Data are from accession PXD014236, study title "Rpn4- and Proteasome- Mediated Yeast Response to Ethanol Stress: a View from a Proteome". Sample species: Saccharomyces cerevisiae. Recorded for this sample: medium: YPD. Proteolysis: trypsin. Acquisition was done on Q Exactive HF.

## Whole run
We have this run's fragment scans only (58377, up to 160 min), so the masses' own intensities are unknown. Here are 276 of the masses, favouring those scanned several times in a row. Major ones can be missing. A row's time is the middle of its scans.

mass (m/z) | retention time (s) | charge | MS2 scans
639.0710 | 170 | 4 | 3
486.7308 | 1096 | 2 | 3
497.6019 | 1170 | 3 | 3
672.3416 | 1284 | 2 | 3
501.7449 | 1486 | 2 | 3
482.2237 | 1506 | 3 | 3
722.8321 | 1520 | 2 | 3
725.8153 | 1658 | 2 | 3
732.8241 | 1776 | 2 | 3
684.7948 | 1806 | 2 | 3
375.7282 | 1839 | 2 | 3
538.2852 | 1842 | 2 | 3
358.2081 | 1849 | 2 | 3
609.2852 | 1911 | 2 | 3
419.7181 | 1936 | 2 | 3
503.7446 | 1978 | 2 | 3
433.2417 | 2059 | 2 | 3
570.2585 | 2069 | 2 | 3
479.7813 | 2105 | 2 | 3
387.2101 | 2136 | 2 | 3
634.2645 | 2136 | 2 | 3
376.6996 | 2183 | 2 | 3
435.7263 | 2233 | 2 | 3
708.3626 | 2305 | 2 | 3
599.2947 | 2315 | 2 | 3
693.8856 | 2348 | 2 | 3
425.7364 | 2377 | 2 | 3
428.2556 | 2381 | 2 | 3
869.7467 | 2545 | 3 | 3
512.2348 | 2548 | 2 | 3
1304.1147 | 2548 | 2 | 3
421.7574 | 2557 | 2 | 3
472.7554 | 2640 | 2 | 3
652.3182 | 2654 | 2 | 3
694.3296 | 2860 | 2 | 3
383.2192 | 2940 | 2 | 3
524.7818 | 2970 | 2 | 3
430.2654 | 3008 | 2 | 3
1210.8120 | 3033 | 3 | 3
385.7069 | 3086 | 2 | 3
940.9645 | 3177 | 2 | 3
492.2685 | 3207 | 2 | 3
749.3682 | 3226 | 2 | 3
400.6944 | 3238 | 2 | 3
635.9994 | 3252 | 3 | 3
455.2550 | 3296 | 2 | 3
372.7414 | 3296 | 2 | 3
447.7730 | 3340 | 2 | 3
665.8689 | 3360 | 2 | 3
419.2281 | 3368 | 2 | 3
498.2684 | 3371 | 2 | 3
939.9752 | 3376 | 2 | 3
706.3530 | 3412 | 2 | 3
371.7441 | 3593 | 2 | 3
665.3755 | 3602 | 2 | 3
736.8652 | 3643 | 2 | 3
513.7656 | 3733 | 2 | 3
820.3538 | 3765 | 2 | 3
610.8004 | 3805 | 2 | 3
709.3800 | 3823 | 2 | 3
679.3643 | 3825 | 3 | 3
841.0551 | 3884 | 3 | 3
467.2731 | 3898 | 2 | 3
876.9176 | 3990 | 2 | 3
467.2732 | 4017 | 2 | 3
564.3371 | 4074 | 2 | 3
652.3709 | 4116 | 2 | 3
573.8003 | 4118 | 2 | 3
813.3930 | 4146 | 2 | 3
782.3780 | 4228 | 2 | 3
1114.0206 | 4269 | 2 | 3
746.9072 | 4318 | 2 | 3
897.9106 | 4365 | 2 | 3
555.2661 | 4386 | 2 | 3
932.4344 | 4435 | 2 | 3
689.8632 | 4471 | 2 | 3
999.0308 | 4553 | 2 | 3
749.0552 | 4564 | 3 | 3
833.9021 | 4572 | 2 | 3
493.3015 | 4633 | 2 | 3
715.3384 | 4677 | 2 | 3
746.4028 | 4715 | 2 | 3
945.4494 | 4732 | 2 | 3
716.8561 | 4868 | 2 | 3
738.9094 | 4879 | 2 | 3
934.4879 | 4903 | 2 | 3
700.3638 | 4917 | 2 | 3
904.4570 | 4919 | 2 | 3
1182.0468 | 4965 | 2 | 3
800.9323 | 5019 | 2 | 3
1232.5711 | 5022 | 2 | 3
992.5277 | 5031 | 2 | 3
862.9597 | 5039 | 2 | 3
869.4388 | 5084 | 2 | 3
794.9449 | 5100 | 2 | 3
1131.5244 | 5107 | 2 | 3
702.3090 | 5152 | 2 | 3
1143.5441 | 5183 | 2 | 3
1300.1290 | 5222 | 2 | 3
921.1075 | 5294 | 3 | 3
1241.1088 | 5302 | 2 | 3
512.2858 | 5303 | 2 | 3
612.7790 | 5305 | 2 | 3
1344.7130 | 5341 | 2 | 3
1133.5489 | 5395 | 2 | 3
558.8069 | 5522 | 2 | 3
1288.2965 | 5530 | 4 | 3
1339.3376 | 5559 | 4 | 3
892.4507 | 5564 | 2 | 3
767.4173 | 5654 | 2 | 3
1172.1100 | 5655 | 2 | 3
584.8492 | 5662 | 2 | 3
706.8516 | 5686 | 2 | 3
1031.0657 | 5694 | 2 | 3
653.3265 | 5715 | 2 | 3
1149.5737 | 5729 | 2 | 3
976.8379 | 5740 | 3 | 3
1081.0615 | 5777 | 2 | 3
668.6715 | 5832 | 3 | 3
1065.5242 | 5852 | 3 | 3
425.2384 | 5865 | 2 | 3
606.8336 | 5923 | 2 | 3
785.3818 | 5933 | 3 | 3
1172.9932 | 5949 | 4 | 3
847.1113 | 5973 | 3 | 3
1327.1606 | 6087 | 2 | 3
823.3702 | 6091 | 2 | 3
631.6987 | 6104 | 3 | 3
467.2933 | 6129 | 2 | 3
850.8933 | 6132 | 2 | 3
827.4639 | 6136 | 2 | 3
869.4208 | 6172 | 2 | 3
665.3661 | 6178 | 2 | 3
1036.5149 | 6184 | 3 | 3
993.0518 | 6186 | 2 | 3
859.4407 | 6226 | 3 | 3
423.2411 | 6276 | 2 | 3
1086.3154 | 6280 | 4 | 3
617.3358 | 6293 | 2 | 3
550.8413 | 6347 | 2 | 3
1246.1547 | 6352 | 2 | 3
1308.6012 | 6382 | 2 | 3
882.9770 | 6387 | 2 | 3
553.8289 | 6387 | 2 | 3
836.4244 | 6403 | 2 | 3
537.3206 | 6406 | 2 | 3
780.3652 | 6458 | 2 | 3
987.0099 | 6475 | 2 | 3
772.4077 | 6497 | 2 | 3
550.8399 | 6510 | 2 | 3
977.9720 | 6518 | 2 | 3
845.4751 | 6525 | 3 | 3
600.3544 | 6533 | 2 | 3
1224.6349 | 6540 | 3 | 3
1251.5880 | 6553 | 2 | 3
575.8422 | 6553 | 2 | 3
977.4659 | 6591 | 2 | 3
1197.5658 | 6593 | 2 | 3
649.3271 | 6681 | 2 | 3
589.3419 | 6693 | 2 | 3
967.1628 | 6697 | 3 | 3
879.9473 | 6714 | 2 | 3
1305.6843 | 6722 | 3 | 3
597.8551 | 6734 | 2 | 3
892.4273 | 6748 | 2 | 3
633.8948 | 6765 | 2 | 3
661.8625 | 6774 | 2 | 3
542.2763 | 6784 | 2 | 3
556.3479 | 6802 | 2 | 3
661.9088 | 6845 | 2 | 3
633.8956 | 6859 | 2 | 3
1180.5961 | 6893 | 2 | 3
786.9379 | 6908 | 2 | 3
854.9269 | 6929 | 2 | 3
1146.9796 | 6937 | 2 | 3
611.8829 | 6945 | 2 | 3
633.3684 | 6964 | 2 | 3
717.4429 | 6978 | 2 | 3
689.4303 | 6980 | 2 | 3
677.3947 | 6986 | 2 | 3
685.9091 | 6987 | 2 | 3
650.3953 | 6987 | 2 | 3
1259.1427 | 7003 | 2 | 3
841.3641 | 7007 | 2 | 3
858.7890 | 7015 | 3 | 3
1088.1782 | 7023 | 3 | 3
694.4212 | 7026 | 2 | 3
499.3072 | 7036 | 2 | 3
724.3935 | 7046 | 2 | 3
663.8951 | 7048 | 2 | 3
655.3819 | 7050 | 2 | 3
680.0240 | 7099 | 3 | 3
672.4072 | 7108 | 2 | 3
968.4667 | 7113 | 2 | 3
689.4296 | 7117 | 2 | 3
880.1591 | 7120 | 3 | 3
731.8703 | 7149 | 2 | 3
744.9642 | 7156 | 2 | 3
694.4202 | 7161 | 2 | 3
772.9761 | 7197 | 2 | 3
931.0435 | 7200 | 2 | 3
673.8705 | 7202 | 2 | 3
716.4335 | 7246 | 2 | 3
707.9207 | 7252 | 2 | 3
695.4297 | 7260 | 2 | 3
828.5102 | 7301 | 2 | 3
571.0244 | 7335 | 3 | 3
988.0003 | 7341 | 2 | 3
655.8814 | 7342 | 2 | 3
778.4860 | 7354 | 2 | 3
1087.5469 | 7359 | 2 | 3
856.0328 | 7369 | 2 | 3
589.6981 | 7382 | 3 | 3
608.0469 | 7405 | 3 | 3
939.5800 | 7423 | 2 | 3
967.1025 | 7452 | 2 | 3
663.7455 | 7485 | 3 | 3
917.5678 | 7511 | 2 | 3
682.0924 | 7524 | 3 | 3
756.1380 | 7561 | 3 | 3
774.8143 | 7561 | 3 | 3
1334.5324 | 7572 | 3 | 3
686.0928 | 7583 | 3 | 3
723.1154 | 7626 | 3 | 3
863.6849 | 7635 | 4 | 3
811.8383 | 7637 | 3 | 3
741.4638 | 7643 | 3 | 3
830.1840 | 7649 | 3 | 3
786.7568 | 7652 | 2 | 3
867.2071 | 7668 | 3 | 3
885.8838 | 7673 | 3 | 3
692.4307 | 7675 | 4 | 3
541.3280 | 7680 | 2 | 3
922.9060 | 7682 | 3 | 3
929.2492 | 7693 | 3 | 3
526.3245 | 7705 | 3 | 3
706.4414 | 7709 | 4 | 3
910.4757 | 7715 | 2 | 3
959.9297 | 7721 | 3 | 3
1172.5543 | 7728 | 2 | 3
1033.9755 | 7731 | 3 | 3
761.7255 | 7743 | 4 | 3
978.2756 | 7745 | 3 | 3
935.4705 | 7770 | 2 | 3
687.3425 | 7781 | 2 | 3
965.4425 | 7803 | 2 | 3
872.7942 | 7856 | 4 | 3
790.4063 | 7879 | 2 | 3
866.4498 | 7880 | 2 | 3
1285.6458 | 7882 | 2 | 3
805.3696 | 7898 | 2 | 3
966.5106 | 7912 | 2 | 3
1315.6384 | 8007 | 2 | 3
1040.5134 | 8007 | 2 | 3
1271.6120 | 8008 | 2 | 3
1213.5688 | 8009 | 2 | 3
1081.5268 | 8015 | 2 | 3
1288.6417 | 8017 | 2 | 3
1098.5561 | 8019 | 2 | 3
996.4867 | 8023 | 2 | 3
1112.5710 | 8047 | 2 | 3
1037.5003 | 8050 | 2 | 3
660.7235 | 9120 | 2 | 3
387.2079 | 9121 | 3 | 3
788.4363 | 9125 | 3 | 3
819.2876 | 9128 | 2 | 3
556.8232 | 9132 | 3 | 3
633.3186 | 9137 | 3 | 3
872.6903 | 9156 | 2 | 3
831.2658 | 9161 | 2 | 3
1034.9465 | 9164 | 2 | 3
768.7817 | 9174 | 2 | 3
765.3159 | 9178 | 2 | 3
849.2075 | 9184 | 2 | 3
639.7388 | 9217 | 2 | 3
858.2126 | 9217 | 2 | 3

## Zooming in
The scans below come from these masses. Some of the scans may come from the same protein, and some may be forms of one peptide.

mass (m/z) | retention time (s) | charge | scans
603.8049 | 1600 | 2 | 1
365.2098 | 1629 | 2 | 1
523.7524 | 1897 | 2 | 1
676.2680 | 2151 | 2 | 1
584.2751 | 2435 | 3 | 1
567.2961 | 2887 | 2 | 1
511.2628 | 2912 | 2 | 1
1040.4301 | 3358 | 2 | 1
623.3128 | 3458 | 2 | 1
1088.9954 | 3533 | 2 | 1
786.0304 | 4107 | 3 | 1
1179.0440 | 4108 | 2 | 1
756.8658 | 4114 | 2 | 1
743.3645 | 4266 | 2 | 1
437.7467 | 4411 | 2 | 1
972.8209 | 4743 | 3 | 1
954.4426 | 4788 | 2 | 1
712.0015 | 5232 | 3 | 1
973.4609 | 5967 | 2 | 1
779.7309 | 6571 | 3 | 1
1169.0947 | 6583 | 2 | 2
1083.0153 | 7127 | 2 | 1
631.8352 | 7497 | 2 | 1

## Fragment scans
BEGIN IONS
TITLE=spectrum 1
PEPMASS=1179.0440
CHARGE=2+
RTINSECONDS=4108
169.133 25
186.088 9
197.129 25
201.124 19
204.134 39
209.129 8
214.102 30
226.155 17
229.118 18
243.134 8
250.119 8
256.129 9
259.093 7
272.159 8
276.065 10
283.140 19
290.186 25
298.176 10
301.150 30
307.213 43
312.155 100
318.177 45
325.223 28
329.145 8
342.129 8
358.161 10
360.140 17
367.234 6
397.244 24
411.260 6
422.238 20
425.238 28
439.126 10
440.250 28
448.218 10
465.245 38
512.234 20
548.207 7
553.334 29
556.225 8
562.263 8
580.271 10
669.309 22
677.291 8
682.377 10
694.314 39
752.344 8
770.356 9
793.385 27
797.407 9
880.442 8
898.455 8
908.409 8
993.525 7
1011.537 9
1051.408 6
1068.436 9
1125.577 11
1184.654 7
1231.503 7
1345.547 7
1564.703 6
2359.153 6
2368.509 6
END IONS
Candidate peptides:
- KPVDIEDTINYC[+57.0215]DVNDFNGK via the M+1 peak - 0.99
From: Endoplasmic oxidoreductin-1 (ERO1, Q03103)
Peak assignments: 169.133 PV-CO internal, 197.129 PV internal, 201.124 DI-CO internal, 204.134 y2+, 209.129 b2-NH3+, 226.155 b2+, 229.118 DI internal, 243.134 IE internal, 276.065 C[+57.0215]D internal, 301.150 y3-NH3+, 307.213 b3-H2O+, 312.155 PVD internal, 318.177 y3+, 325.223 b3+, 329.145 DVN internal, 358.161 DIE internal, 422.238 b4-H2O+, 425.238 PVDI internal, 439.126 YC[+57.0215]D internal, 440.250 b4+, 448.218 y4-NH3+, 465.245 y4+, 553.334 b5+, 562.263 y5-H2O+, 580.271 y5+, 669.309 PVDIED internal, 677.291 y6-NH3+, 682.377 b6+, 694.314 y6+, 793.385 y7+, 797.407 b7+, 880.442 b8-H2O+, 898.455 b8+, 908.409 y8+, 993.525 b9-H2O+, 1011.537 b9+, 1051.408 y9-NH3+, 1068.436 y9+, 1125.577 b10+, 1231.503 y10+, 1345.547 y11+

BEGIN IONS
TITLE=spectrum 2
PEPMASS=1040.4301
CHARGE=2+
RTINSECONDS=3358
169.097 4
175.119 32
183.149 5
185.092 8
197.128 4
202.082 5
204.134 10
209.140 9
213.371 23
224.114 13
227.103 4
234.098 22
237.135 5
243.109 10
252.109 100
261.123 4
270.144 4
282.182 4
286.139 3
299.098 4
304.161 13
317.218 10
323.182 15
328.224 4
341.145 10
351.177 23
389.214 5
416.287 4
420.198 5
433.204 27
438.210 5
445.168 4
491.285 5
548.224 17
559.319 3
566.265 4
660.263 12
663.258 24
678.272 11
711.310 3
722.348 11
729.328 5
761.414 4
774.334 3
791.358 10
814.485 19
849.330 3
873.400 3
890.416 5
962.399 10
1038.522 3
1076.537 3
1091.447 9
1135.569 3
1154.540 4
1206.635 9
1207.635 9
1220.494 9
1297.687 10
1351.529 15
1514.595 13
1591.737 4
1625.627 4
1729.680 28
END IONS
Candidate peptides:
- GGHVSQYMEELADDDEER - 0.99
From: Large ribosomal subunit protein uL18 (RPL5, P26321)
Peak assignments: 175.119 y1+, 209.140 HV-CO internal, 224.114 a3+, 234.098 b3-H2O+, 237.135 HV internal, 252.109 b3+, 304.161 y2+, 323.182 a4+, 351.177 b4+, 420.198 b5-H2O+, 433.204 y3+, 438.210 b5+, 548.224 y4+, 566.265 b6+, 663.258 y5+, 729.328 b7+, 849.330 y7+, 962.399 y8+, 1091.447 y9+, 1220.494 y10+, 1351.529 y11+, 1514.595 y12+, 1625.627 y13-NH3+, 1729.680 y14+

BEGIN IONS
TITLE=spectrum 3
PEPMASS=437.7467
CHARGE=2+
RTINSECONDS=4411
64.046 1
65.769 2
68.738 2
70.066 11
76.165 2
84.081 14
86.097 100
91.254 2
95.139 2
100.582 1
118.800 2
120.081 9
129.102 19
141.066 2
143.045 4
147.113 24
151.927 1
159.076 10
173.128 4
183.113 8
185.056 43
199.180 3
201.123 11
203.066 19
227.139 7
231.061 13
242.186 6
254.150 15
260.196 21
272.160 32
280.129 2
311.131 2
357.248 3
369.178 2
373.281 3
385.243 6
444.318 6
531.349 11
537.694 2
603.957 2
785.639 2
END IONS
Candidate peptides:
- DDLSALLK - 0.99
From: Endoplasmic oxidoreductin-1 (ERO1, Q03103)
Peak assignments: 84.081 Imm-K-NH3, 86.097 Imm-L/I, 129.102 y1-H2O+, 141.066 SA-H2O internal, 147.113 y1+, 159.076 SA internal, 173.128 LS-CO internal, 183.113 LS-H2O internal, 201.123 LS internal, 203.066 a2+, 231.061 b2+, 242.186 y2-H2O+, 254.150 LSA-H2O internal, 260.196 y2+, 272.160 LSA internal, 373.281 y3+, 385.243 LSAL internal, 444.318 y4+, 531.349 y5+

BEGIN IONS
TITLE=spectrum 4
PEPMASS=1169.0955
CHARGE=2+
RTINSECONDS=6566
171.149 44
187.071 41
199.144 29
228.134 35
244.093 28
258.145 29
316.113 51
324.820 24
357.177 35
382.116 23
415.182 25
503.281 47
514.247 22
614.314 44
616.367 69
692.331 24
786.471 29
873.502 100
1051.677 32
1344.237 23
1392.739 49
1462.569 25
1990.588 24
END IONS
Candidate peptides:
- VVGEESSSGLSDAFVSGILNEIK - 0.90
From: 3'(2'),5'-bisphosphate nucleotidase (MET22, P32179)
Peak assignments: 171.149 a2+, 187.071 GE internal, 199.144 b2+, 228.134 LN internal, 244.093 NE internal, 258.145 SGL internal, 316.113 GEE internal, 357.177 LNE internal, 415.182 VGEE internal, 503.281 y4+, 514.247 b5+, 616.367 y5+, 786.471 y7+, 873.502 y8+, 1392.739 y13+

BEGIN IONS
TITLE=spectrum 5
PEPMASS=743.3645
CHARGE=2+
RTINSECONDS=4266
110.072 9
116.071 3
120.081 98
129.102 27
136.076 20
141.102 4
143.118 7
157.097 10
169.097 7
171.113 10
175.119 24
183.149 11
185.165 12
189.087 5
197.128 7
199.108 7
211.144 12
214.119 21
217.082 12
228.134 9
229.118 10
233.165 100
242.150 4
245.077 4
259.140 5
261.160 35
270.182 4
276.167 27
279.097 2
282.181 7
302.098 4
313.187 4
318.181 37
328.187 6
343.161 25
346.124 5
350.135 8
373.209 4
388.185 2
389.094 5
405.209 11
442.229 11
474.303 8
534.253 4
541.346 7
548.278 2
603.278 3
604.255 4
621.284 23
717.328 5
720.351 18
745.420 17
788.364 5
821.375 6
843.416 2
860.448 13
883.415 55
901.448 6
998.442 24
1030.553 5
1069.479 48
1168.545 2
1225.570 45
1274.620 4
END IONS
Candidate peptides:
- FIGVADYVSEETR - 0.99
From: Endoplasmic oxidoreductin-1 (ERO1, Q03103)
Peak assignments: 120.081 Imm-F, 129.102 GV-CO internal, 136.076 Imm-Y, 143.118 IG-CO internal, 157.097 GV internal, 171.113 IG internal, 175.119 y1+, 189.087 SE-CO internal, 217.082 SE internal, 228.134 GVA internal, 233.165 a2+, 259.140 y2-NH3+, 261.160 b2+, 270.182 IGV internal, 276.167 y2+, 279.097 DY internal, 318.181 b3+, 343.161 GVAD internal, 346.124 SEE internal, 350.135 ADY internal, 388.185 y3-NH3+, 405.209 y3+, 534.253 y4+, 603.278 y5-H2O+, 604.255 y5-NH3+, 621.284 y5+, 720.351 y6+, 883.415 y7+, 998.442 y8+, 1069.479 y9+, 1168.545 y10+, 1225.570 y11+

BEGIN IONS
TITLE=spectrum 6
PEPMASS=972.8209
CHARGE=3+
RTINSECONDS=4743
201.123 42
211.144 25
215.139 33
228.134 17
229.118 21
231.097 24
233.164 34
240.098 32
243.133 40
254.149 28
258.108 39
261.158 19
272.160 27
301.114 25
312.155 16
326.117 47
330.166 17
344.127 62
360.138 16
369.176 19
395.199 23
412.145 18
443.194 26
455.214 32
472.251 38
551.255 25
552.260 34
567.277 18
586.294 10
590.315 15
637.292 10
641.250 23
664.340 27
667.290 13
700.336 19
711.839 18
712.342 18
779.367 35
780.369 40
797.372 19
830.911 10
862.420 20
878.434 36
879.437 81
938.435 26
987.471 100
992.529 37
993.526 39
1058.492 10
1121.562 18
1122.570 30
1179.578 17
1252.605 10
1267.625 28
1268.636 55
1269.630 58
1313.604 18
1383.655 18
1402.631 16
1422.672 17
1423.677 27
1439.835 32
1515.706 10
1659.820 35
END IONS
Candidate peptides:
- ELTSLEQEQAKPPQANELLTETFGDK - 0.60
From: U3 small nucleolar RNA-associated protein 5 (UTP5, Q04177), if the peptide is right
Peak assignments: 215.139 a2+, 243.133 b2+, 567.277 y5+, 779.367 y7-H2O+, 797.372 y7+, 1058.492 b9+, 1122.570 y20++, 1659.820 y15+

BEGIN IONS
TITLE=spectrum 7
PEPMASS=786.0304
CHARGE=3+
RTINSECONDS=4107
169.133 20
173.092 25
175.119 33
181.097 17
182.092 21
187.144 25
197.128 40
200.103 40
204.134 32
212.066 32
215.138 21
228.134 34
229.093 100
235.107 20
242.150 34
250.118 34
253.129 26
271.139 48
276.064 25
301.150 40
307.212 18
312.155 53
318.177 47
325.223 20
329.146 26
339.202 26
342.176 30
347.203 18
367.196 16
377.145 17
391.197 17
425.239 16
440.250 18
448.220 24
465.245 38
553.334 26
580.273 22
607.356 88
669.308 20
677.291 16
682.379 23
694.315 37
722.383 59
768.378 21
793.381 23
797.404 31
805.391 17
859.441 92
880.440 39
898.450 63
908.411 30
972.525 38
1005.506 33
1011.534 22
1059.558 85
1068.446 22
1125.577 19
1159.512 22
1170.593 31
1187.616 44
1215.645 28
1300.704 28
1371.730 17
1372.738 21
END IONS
Candidate peptides:
- KPVDIEDTINYC[+57.0215]DVNDFNGK - 0.99
From: Endoplasmic oxidoreductin-1 (ERO1, Q03103)
Peak assignments: 204.134 y2+, 301.150 y3-NH3+, 307.212 b3-H2O+, 312.155 PVD internal, 318.177 y3+, 325.223 b3+, 329.146 DVN internal, 377.145 NDF internal, 391.197 INY internal, 425.239 PVDI internal, 440.250 b4+, 448.220 y4-NH3+, 465.245 y4+, 553.334 b5+, 580.273 y5+, 669.308 PVDIED internal, 677.291 y6-NH3+, 682.379 b6+, 694.315 y6+, 793.381 y7+, 797.404 b7+, 880.440 b8-H2O+, 898.450 b8+, 908.411 y8+, 1011.534 b9+, 1068.446 y9+, 1125.577 b10+

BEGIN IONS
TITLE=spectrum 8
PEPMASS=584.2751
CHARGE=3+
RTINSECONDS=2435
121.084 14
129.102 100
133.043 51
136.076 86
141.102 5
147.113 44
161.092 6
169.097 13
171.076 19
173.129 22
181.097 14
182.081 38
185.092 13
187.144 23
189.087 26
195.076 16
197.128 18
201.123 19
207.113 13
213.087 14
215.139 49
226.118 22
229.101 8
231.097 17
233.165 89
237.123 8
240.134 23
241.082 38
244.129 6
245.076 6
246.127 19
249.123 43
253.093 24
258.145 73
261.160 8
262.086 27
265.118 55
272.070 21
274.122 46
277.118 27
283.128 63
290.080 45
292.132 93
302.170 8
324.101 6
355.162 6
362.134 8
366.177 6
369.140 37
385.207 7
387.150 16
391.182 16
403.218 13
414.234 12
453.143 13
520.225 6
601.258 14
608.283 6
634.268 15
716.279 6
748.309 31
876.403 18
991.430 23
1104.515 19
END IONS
Candidate peptides:
- LFEEQLDKNNEDEK - 0.99
From: Mitochondrial import receptor subunit TOM70 (TOM70, P07213)
Peak assignments: 129.102 y1-H2O+, 147.113 y1+, 233.165 a2+, 258.145 y2-H2O+, 261.160 b2+, 369.140 EEQ-H2O internal, 387.150 EEQ internal, 391.182 y3+, 520.225 y4+, 608.283 y10-NH3++, 634.268 y5+, 748.309 y6+, 876.403 y7+, 991.430 y8+, 1104.515 y9+

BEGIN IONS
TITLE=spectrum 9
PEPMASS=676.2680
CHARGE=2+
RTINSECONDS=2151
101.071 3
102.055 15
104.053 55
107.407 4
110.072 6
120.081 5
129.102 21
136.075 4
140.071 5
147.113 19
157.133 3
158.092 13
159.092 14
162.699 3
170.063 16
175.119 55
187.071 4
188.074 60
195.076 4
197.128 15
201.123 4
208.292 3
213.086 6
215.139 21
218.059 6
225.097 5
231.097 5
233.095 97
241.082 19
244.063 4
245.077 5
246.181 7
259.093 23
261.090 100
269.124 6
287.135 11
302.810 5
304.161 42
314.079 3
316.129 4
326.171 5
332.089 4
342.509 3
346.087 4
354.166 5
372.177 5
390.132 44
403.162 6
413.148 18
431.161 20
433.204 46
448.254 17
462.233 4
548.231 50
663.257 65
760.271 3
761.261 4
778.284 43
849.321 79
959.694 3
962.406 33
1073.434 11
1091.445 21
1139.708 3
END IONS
Against scan 2, this peptide measures about 728.32 Da lighter. Recurring here: that scan's y1+, y2+, y3+, y4+, y5+, y7+, y8+ and y9+.
Candidate peptides:
- MEELADDDEER - 0.99
From: Large ribosomal subunit protein uL18 (RPL5, P26321)
Peak assignments: 102.055 Imm-E, 104.053 Imm-M, 158.092 y1-NH3+, 175.119 y1+, 187.071 AD internal, 231.097 EE-CO internal, 233.095 a2+, 241.082 EE-H2O internal, 245.077 DE internal, 259.093 EE internal, 261.090 b2+, 287.135 y2-NH3+, 304.161 y2+, 346.087 DDD internal, 354.166 EEL-H2O internal, 372.177 EEL internal, 390.132 b3+, 433.204 y3+, 548.231 y4+, 663.257 y5+, 760.271 y6-H2O+, 761.261 y6-NH3+, 778.284 y6+, 849.321 y7+, 962.406 y8+, 1073.434 y9-H2O+, 1091.445 y9+

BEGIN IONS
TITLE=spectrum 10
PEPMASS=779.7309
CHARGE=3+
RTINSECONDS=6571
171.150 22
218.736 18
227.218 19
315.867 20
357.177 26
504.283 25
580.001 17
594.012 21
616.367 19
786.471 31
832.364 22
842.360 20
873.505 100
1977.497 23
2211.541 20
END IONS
Same neutral mass as scan 4, at another charge and at about the same time. The peaks in common include scan 4's y5+, y7+ and y8+.
Candidate peptides:
- VVGEESSSGLSDAFVSGILNEIK - 0.60
From: 3'(2'),5'-bisphosphate nucleotidase (MET22, P32179), if the peptide is right
Peak assignments: 171.150 a2+, 357.177 LNE internal, 616.367 y5+, 786.471 y7+, 832.364 b9+, 873.505 y8+

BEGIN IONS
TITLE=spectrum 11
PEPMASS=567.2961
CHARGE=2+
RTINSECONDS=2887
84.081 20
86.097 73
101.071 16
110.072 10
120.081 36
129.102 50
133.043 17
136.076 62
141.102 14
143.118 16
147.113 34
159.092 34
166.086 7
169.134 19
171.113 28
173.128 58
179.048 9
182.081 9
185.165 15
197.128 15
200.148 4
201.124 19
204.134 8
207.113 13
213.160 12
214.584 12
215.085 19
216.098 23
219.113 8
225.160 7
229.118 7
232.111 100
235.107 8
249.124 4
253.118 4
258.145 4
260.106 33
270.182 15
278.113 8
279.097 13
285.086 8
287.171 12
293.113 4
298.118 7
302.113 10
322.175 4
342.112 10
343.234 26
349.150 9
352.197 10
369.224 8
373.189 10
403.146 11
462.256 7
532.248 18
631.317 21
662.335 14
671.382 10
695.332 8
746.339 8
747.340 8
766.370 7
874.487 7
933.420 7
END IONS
Candidate peptides:
- C[+57.0215]VLVAESDIK - 0.98
From: U3 small nucleolar RNA-associated protein 5 (UTP5, Q04177)
Peak assignments: 84.081 Imm-K-NH3, 86.097 Imm-L/I, 129.102 y1-H2O+, 133.043 a1+, 147.113 y1+, 232.111 a2+, 260.106 b2+, 373.189 b3+, 403.146 AESD internal, 462.256 y4+, 662.335 y6+, 874.487 y8+

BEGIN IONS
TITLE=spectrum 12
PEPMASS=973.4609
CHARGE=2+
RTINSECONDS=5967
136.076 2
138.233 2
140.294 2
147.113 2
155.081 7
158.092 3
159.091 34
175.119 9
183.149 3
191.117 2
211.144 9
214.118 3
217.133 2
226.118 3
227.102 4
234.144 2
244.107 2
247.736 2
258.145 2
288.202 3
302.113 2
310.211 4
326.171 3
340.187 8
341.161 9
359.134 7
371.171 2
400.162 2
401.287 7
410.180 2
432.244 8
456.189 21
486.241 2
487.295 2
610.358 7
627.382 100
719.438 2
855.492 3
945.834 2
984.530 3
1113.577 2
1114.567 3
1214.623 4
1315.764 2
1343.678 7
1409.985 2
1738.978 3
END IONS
Candidate peptides:
- PGWDFETEEIDPELLR - 0.99
From: Large ribosomal subunit protein uL18 (RPL5, P26321)
Peak assignments: 155.081 b2+, 158.092 y1-NH3+, 159.091 Imm-W, 175.119 y1+, 227.102 PE internal, 244.107 GW internal, 288.202 y2+, 302.113 WD internal, 326.171 IDP internal, 340.187 PEL internal, 341.161 b3+, 359.134 GWD internal, 401.287 y3+, 456.189 b4+, 610.358 y5-NH3+, 627.382 y5+, 855.492 y7+, 984.530 y8+, 1113.577 y9+, 1214.623 y10+, 1343.678 y11+

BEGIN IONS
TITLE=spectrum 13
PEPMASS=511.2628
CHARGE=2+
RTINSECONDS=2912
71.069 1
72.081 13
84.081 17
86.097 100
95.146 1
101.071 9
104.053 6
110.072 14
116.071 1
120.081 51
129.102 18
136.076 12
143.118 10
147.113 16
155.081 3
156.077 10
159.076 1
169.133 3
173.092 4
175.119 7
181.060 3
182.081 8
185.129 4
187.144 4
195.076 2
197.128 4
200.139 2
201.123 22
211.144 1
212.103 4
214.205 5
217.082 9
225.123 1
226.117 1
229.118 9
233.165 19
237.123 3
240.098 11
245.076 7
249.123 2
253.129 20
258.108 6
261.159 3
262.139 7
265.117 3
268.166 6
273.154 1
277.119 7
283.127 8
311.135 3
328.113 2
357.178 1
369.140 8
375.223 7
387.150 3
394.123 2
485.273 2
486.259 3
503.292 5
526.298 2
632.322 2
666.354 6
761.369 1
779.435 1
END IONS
Relative to scan 8, this peptide measures about 729.29 Da lighter. The peaks in common include that scan's b2+ and y1+. Moved by the same mass: scan 8's y8+ to 262.139 (y2+ here), y9+ to 375.223 (y3+ here).
Candidate peptides:
- LFEEQLDK - 0.98
From: Mitochondrial import receptor subunit TOM70 (TOM70, P07213)
Peak assignments: 84.081 Imm-K-NH3, 86.097 Imm-L/I, 101.071 Imm-Q, 120.081 Imm-F, 129.102 y1-H2O+, 147.113 y1+, 201.123 LD-CO internal, 229.118 LD internal, 233.165 a2+, 240.098 EQ-H2O internal, 249.123 FE-CO internal, 258.108 EQ internal, 261.159 b2+, 262.139 y2+, 277.119 FE internal, 357.178 QLD internal, 369.140 EEQ-H2O internal, 375.223 y3+, 387.150 EEQ internal, 485.273 y4-H2O+, 486.259 y4-NH3+, 632.322 y5+, 761.369 y6+

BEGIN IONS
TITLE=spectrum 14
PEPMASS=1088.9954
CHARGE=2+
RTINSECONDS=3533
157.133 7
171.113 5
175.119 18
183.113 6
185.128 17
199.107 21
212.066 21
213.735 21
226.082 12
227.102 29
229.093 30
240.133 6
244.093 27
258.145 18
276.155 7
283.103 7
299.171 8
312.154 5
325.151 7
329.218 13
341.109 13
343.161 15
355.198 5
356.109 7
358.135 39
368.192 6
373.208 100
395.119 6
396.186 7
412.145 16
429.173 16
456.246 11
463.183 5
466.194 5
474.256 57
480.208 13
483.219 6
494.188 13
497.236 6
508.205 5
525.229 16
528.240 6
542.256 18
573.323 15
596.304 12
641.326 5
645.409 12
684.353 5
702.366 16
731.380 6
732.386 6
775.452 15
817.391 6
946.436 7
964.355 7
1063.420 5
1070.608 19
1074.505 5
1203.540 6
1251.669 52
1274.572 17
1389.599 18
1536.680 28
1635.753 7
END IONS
Candidate peptides:
- IANNEVFDAEQEDEVTPEK - 0.99
From: OTU domain-containing protein 2 (OTU2, P38747)
Peak assignments: 157.133 a2+, 171.113 TP-CO internal, 185.128 b2+, 199.107 TP internal, 226.082 NE-H2O internal, 227.102 PE internal, 229.093 NN internal, 244.093 NE internal, 258.145 y2-H2O+, 276.155 y2+, 299.171 b3+, 325.151 NEV-H2O internal, 343.161 NEV internal, 355.198 y3-H2O+, 358.135 NNE internal, 373.208 y3+, 396.186 b4-NH3+, 429.173 ANNE internal, 456.246 y4-H2O+, 463.183 FDAE internal, 474.256 y4+, 525.229 b5-NH3+, 542.256 b5+, 573.323 y5+, 641.326 b6+, 684.353 y6-H2O+, 702.366 y6+, 817.391 y7+, 946.436 y8+, 1203.540 y10+, 1274.572 y11+, 1389.599 y12+, 1536.680 y13+

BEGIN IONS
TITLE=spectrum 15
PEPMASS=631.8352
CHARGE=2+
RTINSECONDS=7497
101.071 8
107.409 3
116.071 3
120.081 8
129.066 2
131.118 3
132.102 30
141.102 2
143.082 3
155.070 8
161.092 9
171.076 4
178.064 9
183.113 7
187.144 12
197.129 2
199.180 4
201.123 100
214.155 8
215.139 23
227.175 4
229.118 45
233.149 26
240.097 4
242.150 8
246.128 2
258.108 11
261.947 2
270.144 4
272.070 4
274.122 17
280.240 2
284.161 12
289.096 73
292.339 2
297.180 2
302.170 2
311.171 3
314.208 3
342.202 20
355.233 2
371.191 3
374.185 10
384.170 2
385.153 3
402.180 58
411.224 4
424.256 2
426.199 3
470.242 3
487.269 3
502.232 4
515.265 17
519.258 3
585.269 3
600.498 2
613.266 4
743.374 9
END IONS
Candidate peptides:
- DIIC[+57.0215]QIISSTI - 0.99
From: Large ribosomal subunit protein uL18 (RPL5, P26321)
Peak assignments: 101.071 Imm-Q, 132.102 y1+, 199.180 II-CO internal, 201.123 a2+, 214.155 QI-CO internal, 215.139 y2-H2O+, 227.175 II internal, 229.118 b2+, 233.149 y2+, 242.150 QI internal, 246.128 IC[+57.0215]-CO internal, 274.122 IC[+57.0215] internal, 289.096 C[+57.0215]Q internal, 302.170 y3-H2O+, 314.208 a3+, 342.202 b3+, 355.233 QII internal, 402.180 IC[+57.0215]Q internal, 502.232 b4+, 515.265 IIC[+57.0215]Q internal, 613.266 b5-NH3+, 743.374 b6+

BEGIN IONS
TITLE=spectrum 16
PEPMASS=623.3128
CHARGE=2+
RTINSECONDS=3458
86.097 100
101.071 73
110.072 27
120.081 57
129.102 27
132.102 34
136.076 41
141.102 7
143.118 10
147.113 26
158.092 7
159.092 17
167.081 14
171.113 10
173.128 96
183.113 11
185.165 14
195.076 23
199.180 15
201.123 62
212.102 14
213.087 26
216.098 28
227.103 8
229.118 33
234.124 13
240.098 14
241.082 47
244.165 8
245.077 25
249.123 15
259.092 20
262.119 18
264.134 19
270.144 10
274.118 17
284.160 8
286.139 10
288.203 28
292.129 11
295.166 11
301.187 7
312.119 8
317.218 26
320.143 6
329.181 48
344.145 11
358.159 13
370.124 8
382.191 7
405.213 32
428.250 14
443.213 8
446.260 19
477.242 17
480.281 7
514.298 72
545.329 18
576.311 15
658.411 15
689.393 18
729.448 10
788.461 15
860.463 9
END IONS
Candidate peptides:
- EEEEALVEGLK - 0.99
From: Protein TBF1 (TBF1, Q02457)
Peak assignments: 86.097 Imm-L/I, 129.102 y1-H2O+, 147.113 y1+, 241.082 b2-H2O+, 259.092 b2+, 286.139 VEG internal, 317.218 y3+, 370.124 b3-H2O+, 428.250 y4-H2O+, 443.213 EEAL internal, 446.260 y4+, 545.329 y5+, 658.411 y6+, 729.448 y7+

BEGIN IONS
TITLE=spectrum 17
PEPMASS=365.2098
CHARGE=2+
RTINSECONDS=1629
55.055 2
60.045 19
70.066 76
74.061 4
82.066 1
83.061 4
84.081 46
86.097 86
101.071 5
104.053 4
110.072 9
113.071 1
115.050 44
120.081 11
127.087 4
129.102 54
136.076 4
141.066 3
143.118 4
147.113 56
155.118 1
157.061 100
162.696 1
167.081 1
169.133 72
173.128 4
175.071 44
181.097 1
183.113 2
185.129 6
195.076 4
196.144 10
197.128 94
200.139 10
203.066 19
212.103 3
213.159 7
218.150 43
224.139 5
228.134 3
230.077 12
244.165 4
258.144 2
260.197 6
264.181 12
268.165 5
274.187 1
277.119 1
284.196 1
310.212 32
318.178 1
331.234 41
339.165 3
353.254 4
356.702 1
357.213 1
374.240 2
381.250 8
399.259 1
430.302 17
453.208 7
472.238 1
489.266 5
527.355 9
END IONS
Candidate peptides:
- SDPVLAK - 0.95
From: Mitochondrial import receptor subunit TOM70 (TOM70, P07213)
Peak assignments: 60.045 a1+, 70.066 Imm-P, 84.081 Imm-K-NH3, 86.097 Imm-L/I, 129.102 y1-H2O+, 147.113 y1+, 169.133 PV-CO internal, 175.071 a2+, 185.129 LA internal, 197.128 PV internal, 200.139 y2-H2O+, 203.066 b2+, 213.159 VL internal, 218.150 y2+, 264.181 y5++, 284.196 VLA internal, 310.212 PVL internal, 331.234 y3+, 381.250 PVLA internal, 430.302 y4+, 527.355 y5+

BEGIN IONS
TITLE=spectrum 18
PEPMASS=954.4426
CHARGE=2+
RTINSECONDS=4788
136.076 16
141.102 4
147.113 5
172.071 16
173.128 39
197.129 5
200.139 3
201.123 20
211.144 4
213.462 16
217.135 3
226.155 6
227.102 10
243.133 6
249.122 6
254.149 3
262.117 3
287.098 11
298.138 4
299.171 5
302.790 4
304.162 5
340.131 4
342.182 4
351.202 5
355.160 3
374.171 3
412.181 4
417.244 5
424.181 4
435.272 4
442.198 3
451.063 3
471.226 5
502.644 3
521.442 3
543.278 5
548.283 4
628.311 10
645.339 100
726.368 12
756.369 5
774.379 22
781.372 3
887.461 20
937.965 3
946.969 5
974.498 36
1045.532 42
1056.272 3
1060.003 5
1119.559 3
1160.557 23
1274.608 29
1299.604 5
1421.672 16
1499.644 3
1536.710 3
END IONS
Candidate peptides:
- SLNGDFNDASIEPMLER - 0.99
From: Mitochondrial import receptor subunit TOM70 (TOM70, P07213)
Peak assignments: 172.071 NG internal, 173.128 a2+, 201.123 b2+, 227.102 EP internal, 243.133 IE internal, 262.117 FN internal, 287.098 NGD internal, 298.138 b3-NH3+, 304.162 y2+, 342.182 PML internal, 355.160 b4-NH3+, 374.171 MLE internal, 417.244 y3+, 471.226 IEPM internal, 548.283 y4+, 628.311 y5-NH3+, 645.339 y5+, 756.369 y6-H2O+, 774.379 y6+, 887.461 y7+, 974.498 y8+, 1045.532 y9+, 1160.557 y10+, 1274.608 y11+, 1421.672 y12+, 1536.710 y13+

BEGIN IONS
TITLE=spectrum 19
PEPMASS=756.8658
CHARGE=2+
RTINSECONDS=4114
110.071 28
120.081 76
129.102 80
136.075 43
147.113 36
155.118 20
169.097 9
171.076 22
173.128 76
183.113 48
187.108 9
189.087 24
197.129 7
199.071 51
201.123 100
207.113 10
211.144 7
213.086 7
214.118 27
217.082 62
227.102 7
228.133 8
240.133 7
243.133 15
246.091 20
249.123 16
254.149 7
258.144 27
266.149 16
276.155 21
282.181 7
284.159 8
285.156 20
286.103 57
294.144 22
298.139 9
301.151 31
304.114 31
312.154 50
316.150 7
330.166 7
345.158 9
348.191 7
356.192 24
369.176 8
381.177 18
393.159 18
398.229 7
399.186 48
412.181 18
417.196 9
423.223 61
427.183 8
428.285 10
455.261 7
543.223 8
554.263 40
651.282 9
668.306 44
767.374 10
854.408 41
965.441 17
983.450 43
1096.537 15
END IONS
Candidate peptides:
- LSESIESVNMFEK - 0.99
From: Endoplasmic oxidoreductin-1 (ERO1, Q03103)
Peak assignments: 120.081 Imm-F, 129.102 y1-H2O+, 147.113 y1+, 169.097 SV-H2O internal, 173.128 a2+, 183.113 b2-H2O+, 187.108 SV internal, 189.087 SE-CO internal, 199.071 SE-H2O internal, 201.123 b2+, 214.118 VN internal, 217.082 SE internal, 243.133 IE internal, 246.091 NM internal, 258.144 y2-H2O+, 276.155 y2+, 286.103 SES-H2O internal, 298.139 ESV-H2O internal, 301.151 SVN internal, 304.114 SES internal, 312.154 b3-H2O+, 316.150 ESV internal, 330.166 b3+, 345.158 VNM internal, 393.159 NMF internal, 399.186 b4-H2O+, 417.196 b4+, 423.223 y3+, 554.263 y4+, 651.282 y5-NH3+, 668.306 y5+, 767.374 y6+, 854.408 y7+, 965.441 y8-H2O+, 983.450 y8+, 1096.537 y9+

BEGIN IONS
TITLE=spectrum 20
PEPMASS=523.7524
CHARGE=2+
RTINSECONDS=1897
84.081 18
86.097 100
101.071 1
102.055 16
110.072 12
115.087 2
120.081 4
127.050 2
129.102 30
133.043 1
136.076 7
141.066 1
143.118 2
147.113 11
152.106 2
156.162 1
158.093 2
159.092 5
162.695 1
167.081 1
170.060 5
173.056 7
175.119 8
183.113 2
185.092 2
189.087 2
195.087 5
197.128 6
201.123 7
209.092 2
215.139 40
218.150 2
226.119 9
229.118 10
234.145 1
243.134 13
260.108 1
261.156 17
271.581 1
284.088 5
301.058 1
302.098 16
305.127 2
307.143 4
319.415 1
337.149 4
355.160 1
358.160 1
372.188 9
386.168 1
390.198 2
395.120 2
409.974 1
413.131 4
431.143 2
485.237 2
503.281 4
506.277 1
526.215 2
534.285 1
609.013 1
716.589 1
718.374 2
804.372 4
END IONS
Candidate peptides:
- LEGDELENK - 0.98
From: Mediator of RNA polymerase II transcription subunit 17 (SRB4, P32569)
Peak assignments: 84.081 Imm-K-NH3, 86.097 Imm-L/I, 102.055 Imm-E, 129.102 y1-H2O+, 147.113 y1+, 173.056 GD internal, 215.139 a2+, 243.134 b2+, 261.156 y2+, 284.088 EGD-H2O internal, 302.098 EGD internal, 358.160 DEL internal, 372.188 y3-H2O+, 390.198 y3+, 431.143 EGDE internal, 503.281 y4+, 526.215 b5-H2O+, 804.372 y7+

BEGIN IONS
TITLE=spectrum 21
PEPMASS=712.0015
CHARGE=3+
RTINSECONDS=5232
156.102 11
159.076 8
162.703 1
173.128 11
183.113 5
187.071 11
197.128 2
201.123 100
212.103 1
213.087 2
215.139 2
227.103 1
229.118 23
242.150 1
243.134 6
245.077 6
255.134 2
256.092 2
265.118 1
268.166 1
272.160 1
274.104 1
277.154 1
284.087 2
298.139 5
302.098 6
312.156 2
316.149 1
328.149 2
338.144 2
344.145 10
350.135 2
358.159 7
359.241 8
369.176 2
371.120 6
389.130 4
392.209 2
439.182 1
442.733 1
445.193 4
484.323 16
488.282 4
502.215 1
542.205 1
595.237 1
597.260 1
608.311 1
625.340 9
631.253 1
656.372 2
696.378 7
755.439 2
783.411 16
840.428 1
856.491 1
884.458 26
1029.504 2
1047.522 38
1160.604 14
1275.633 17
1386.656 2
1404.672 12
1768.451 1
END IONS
Candidate peptides:
- DIDADSLEDIYTSAHEAIR - 0.99
From: Large ribosomal subunit protein uL18 (RPL5, P26321)
Peak assignments: 159.076 SA internal, 187.071 DA internal, 201.123 a2+, 215.139 LE-CO internal, 229.118 b2+, 243.134 LE internal, 245.077 ED internal, 256.092 ADS-H2O internal, 265.118 YT internal, 274.104 ADS internal, 277.154 IY internal, 302.098 DAD internal, 316.149 a3+, 338.144 AHE internal, 344.145 b3+, 358.159 LED internal, 359.241 y3+, 389.130 DADS internal, 392.209 y7++, 442.733 y8++, 445.193 DSLE internal, 488.282 y4+, 608.311 y5-NH3+, 625.340 y5+, 696.378 y6+, 783.411 y7+, 884.458 y8+, 1029.504 y9-H2O+, 1047.522 y9+, 1160.604 y10+, 1275.633 y11+, 1386.656 y12-H2O+, 1404.672 y12+

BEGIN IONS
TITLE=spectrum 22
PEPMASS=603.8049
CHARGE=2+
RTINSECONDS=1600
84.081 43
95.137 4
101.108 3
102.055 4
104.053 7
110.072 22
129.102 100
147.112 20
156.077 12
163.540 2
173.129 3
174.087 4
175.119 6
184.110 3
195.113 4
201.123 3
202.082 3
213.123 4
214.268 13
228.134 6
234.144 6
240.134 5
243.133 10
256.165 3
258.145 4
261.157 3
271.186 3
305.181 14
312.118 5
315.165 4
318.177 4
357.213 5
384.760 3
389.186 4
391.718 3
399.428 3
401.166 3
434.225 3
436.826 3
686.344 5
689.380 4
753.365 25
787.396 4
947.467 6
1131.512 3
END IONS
Candidate peptides:
- MKEEAALEASK - 0.99
From: OTU domain-containing protein 2 (OTU2, P38747)
Peak assignments: 84.081 Imm-K-NH3, 101.108 Imm-K, 102.055 Imm-E, 104.053 Imm-M, 129.102 y1-H2O+, 147.112 y1+, 234.144 y2+, 305.181 y3+, 389.186 b3+, 434.225 y4+, 689.380 y7+, 947.467 y9+

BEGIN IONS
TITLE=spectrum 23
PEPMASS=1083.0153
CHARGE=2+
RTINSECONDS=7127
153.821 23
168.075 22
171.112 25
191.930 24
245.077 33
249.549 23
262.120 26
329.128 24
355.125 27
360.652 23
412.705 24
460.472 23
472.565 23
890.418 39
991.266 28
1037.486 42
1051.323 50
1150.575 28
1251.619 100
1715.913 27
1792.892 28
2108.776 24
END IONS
Candidate peptides:
- QEDIDEAITLFEESADLAR - 0.90
From: Mitochondrial import receptor subunit TOM70 (TOM70, P07213)
Peak assignments: 355.125 b3-H2O+, 890.418 y8+, 1037.486 y9+, 1150.575 y10+, 1251.619 y11+, 1792.892 y16+

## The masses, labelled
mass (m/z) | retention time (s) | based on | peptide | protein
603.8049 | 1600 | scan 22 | MKEEAALEASK | OTU2
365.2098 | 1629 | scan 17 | SDPVLAK | TOM70
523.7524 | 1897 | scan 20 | LEGDELENK | SRB4
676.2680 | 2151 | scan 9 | MEELADDDEER | RPL5
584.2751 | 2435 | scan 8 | LFEEQLDKNNEDEK | TOM70
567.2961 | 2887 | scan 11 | C[+57.0215]VLVAESDIK | UTP5
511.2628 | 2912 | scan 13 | LFEEQLDK | TOM70
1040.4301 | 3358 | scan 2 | GGHVSQYMEELADDDEER | RPL5
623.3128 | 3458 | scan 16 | EEEEALVEGLK | TBF1
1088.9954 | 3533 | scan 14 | IANNEVFDAEQEDEVTPEK | OTU2
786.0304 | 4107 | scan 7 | KPVDIEDTINYC[+57.0215]DVNDFNGK | ERO1
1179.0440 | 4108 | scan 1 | KPVDIEDTINYC[+57.0215]DVNDFNGK via the M+1 peak | ERO1
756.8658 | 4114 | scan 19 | LSESIESVNMFEK | ERO1
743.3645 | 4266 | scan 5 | FIGVADYVSEETR | ERO1
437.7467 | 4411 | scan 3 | DDLSALLK | ERO1
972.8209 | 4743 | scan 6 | ELTSLEQEQAKPPQANELLTETFGDK (uncertain) | UTP5, if the peptide is right
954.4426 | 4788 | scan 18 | SLNGDFNDASIEPMLER | TOM70
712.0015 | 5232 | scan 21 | DIDADSLEDIYTSAHEAIR | RPL5
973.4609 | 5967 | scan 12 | PGWDFETEEIDPELLR | RPL5
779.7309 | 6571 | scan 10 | VVGEESSSGLSDAFVSGILNEIK (uncertain) | MET22, if the peptide is right
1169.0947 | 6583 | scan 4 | VVGEESSSGLSDAFVSGILNEIK | MET22
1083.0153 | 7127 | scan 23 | QEDIDEAITLFEESADLAR | TOM70
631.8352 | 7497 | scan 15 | DIIC[+57.0215]QIISSTI | RPL5

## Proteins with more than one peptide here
- Scans 1, 3, 5, 7 and 19: 4 peptides of Endoplasmic oxidoreductin-1 (ERO1, Q03103). These scans cover residues 68-75, 155-174, 406-418 and 541-553 of its 563 residues.
- Scans 2, 9, 12, 15 and 21: 5 peptides of Large ribosomal subunit protein uL18 (RPL5, P26321). These scans cover residues 59-69, 181-196, 201-218 and 230-248 of its 297 residues.
- Scans 8, 13, 17, 18 and 23: 5 peptides of Mitochondrial import receptor subunit TOM70 (TOM70, P07213). These scans cover residues 193-209, 311-324, 555-573 and 596-602 of its 617 residues.
- Scans 14 and 22: 2 peptides of OTU domain-containing protein 2 (OTU2, P38747). These scans cover residues 70-88 and 136-146 of its 307 residues.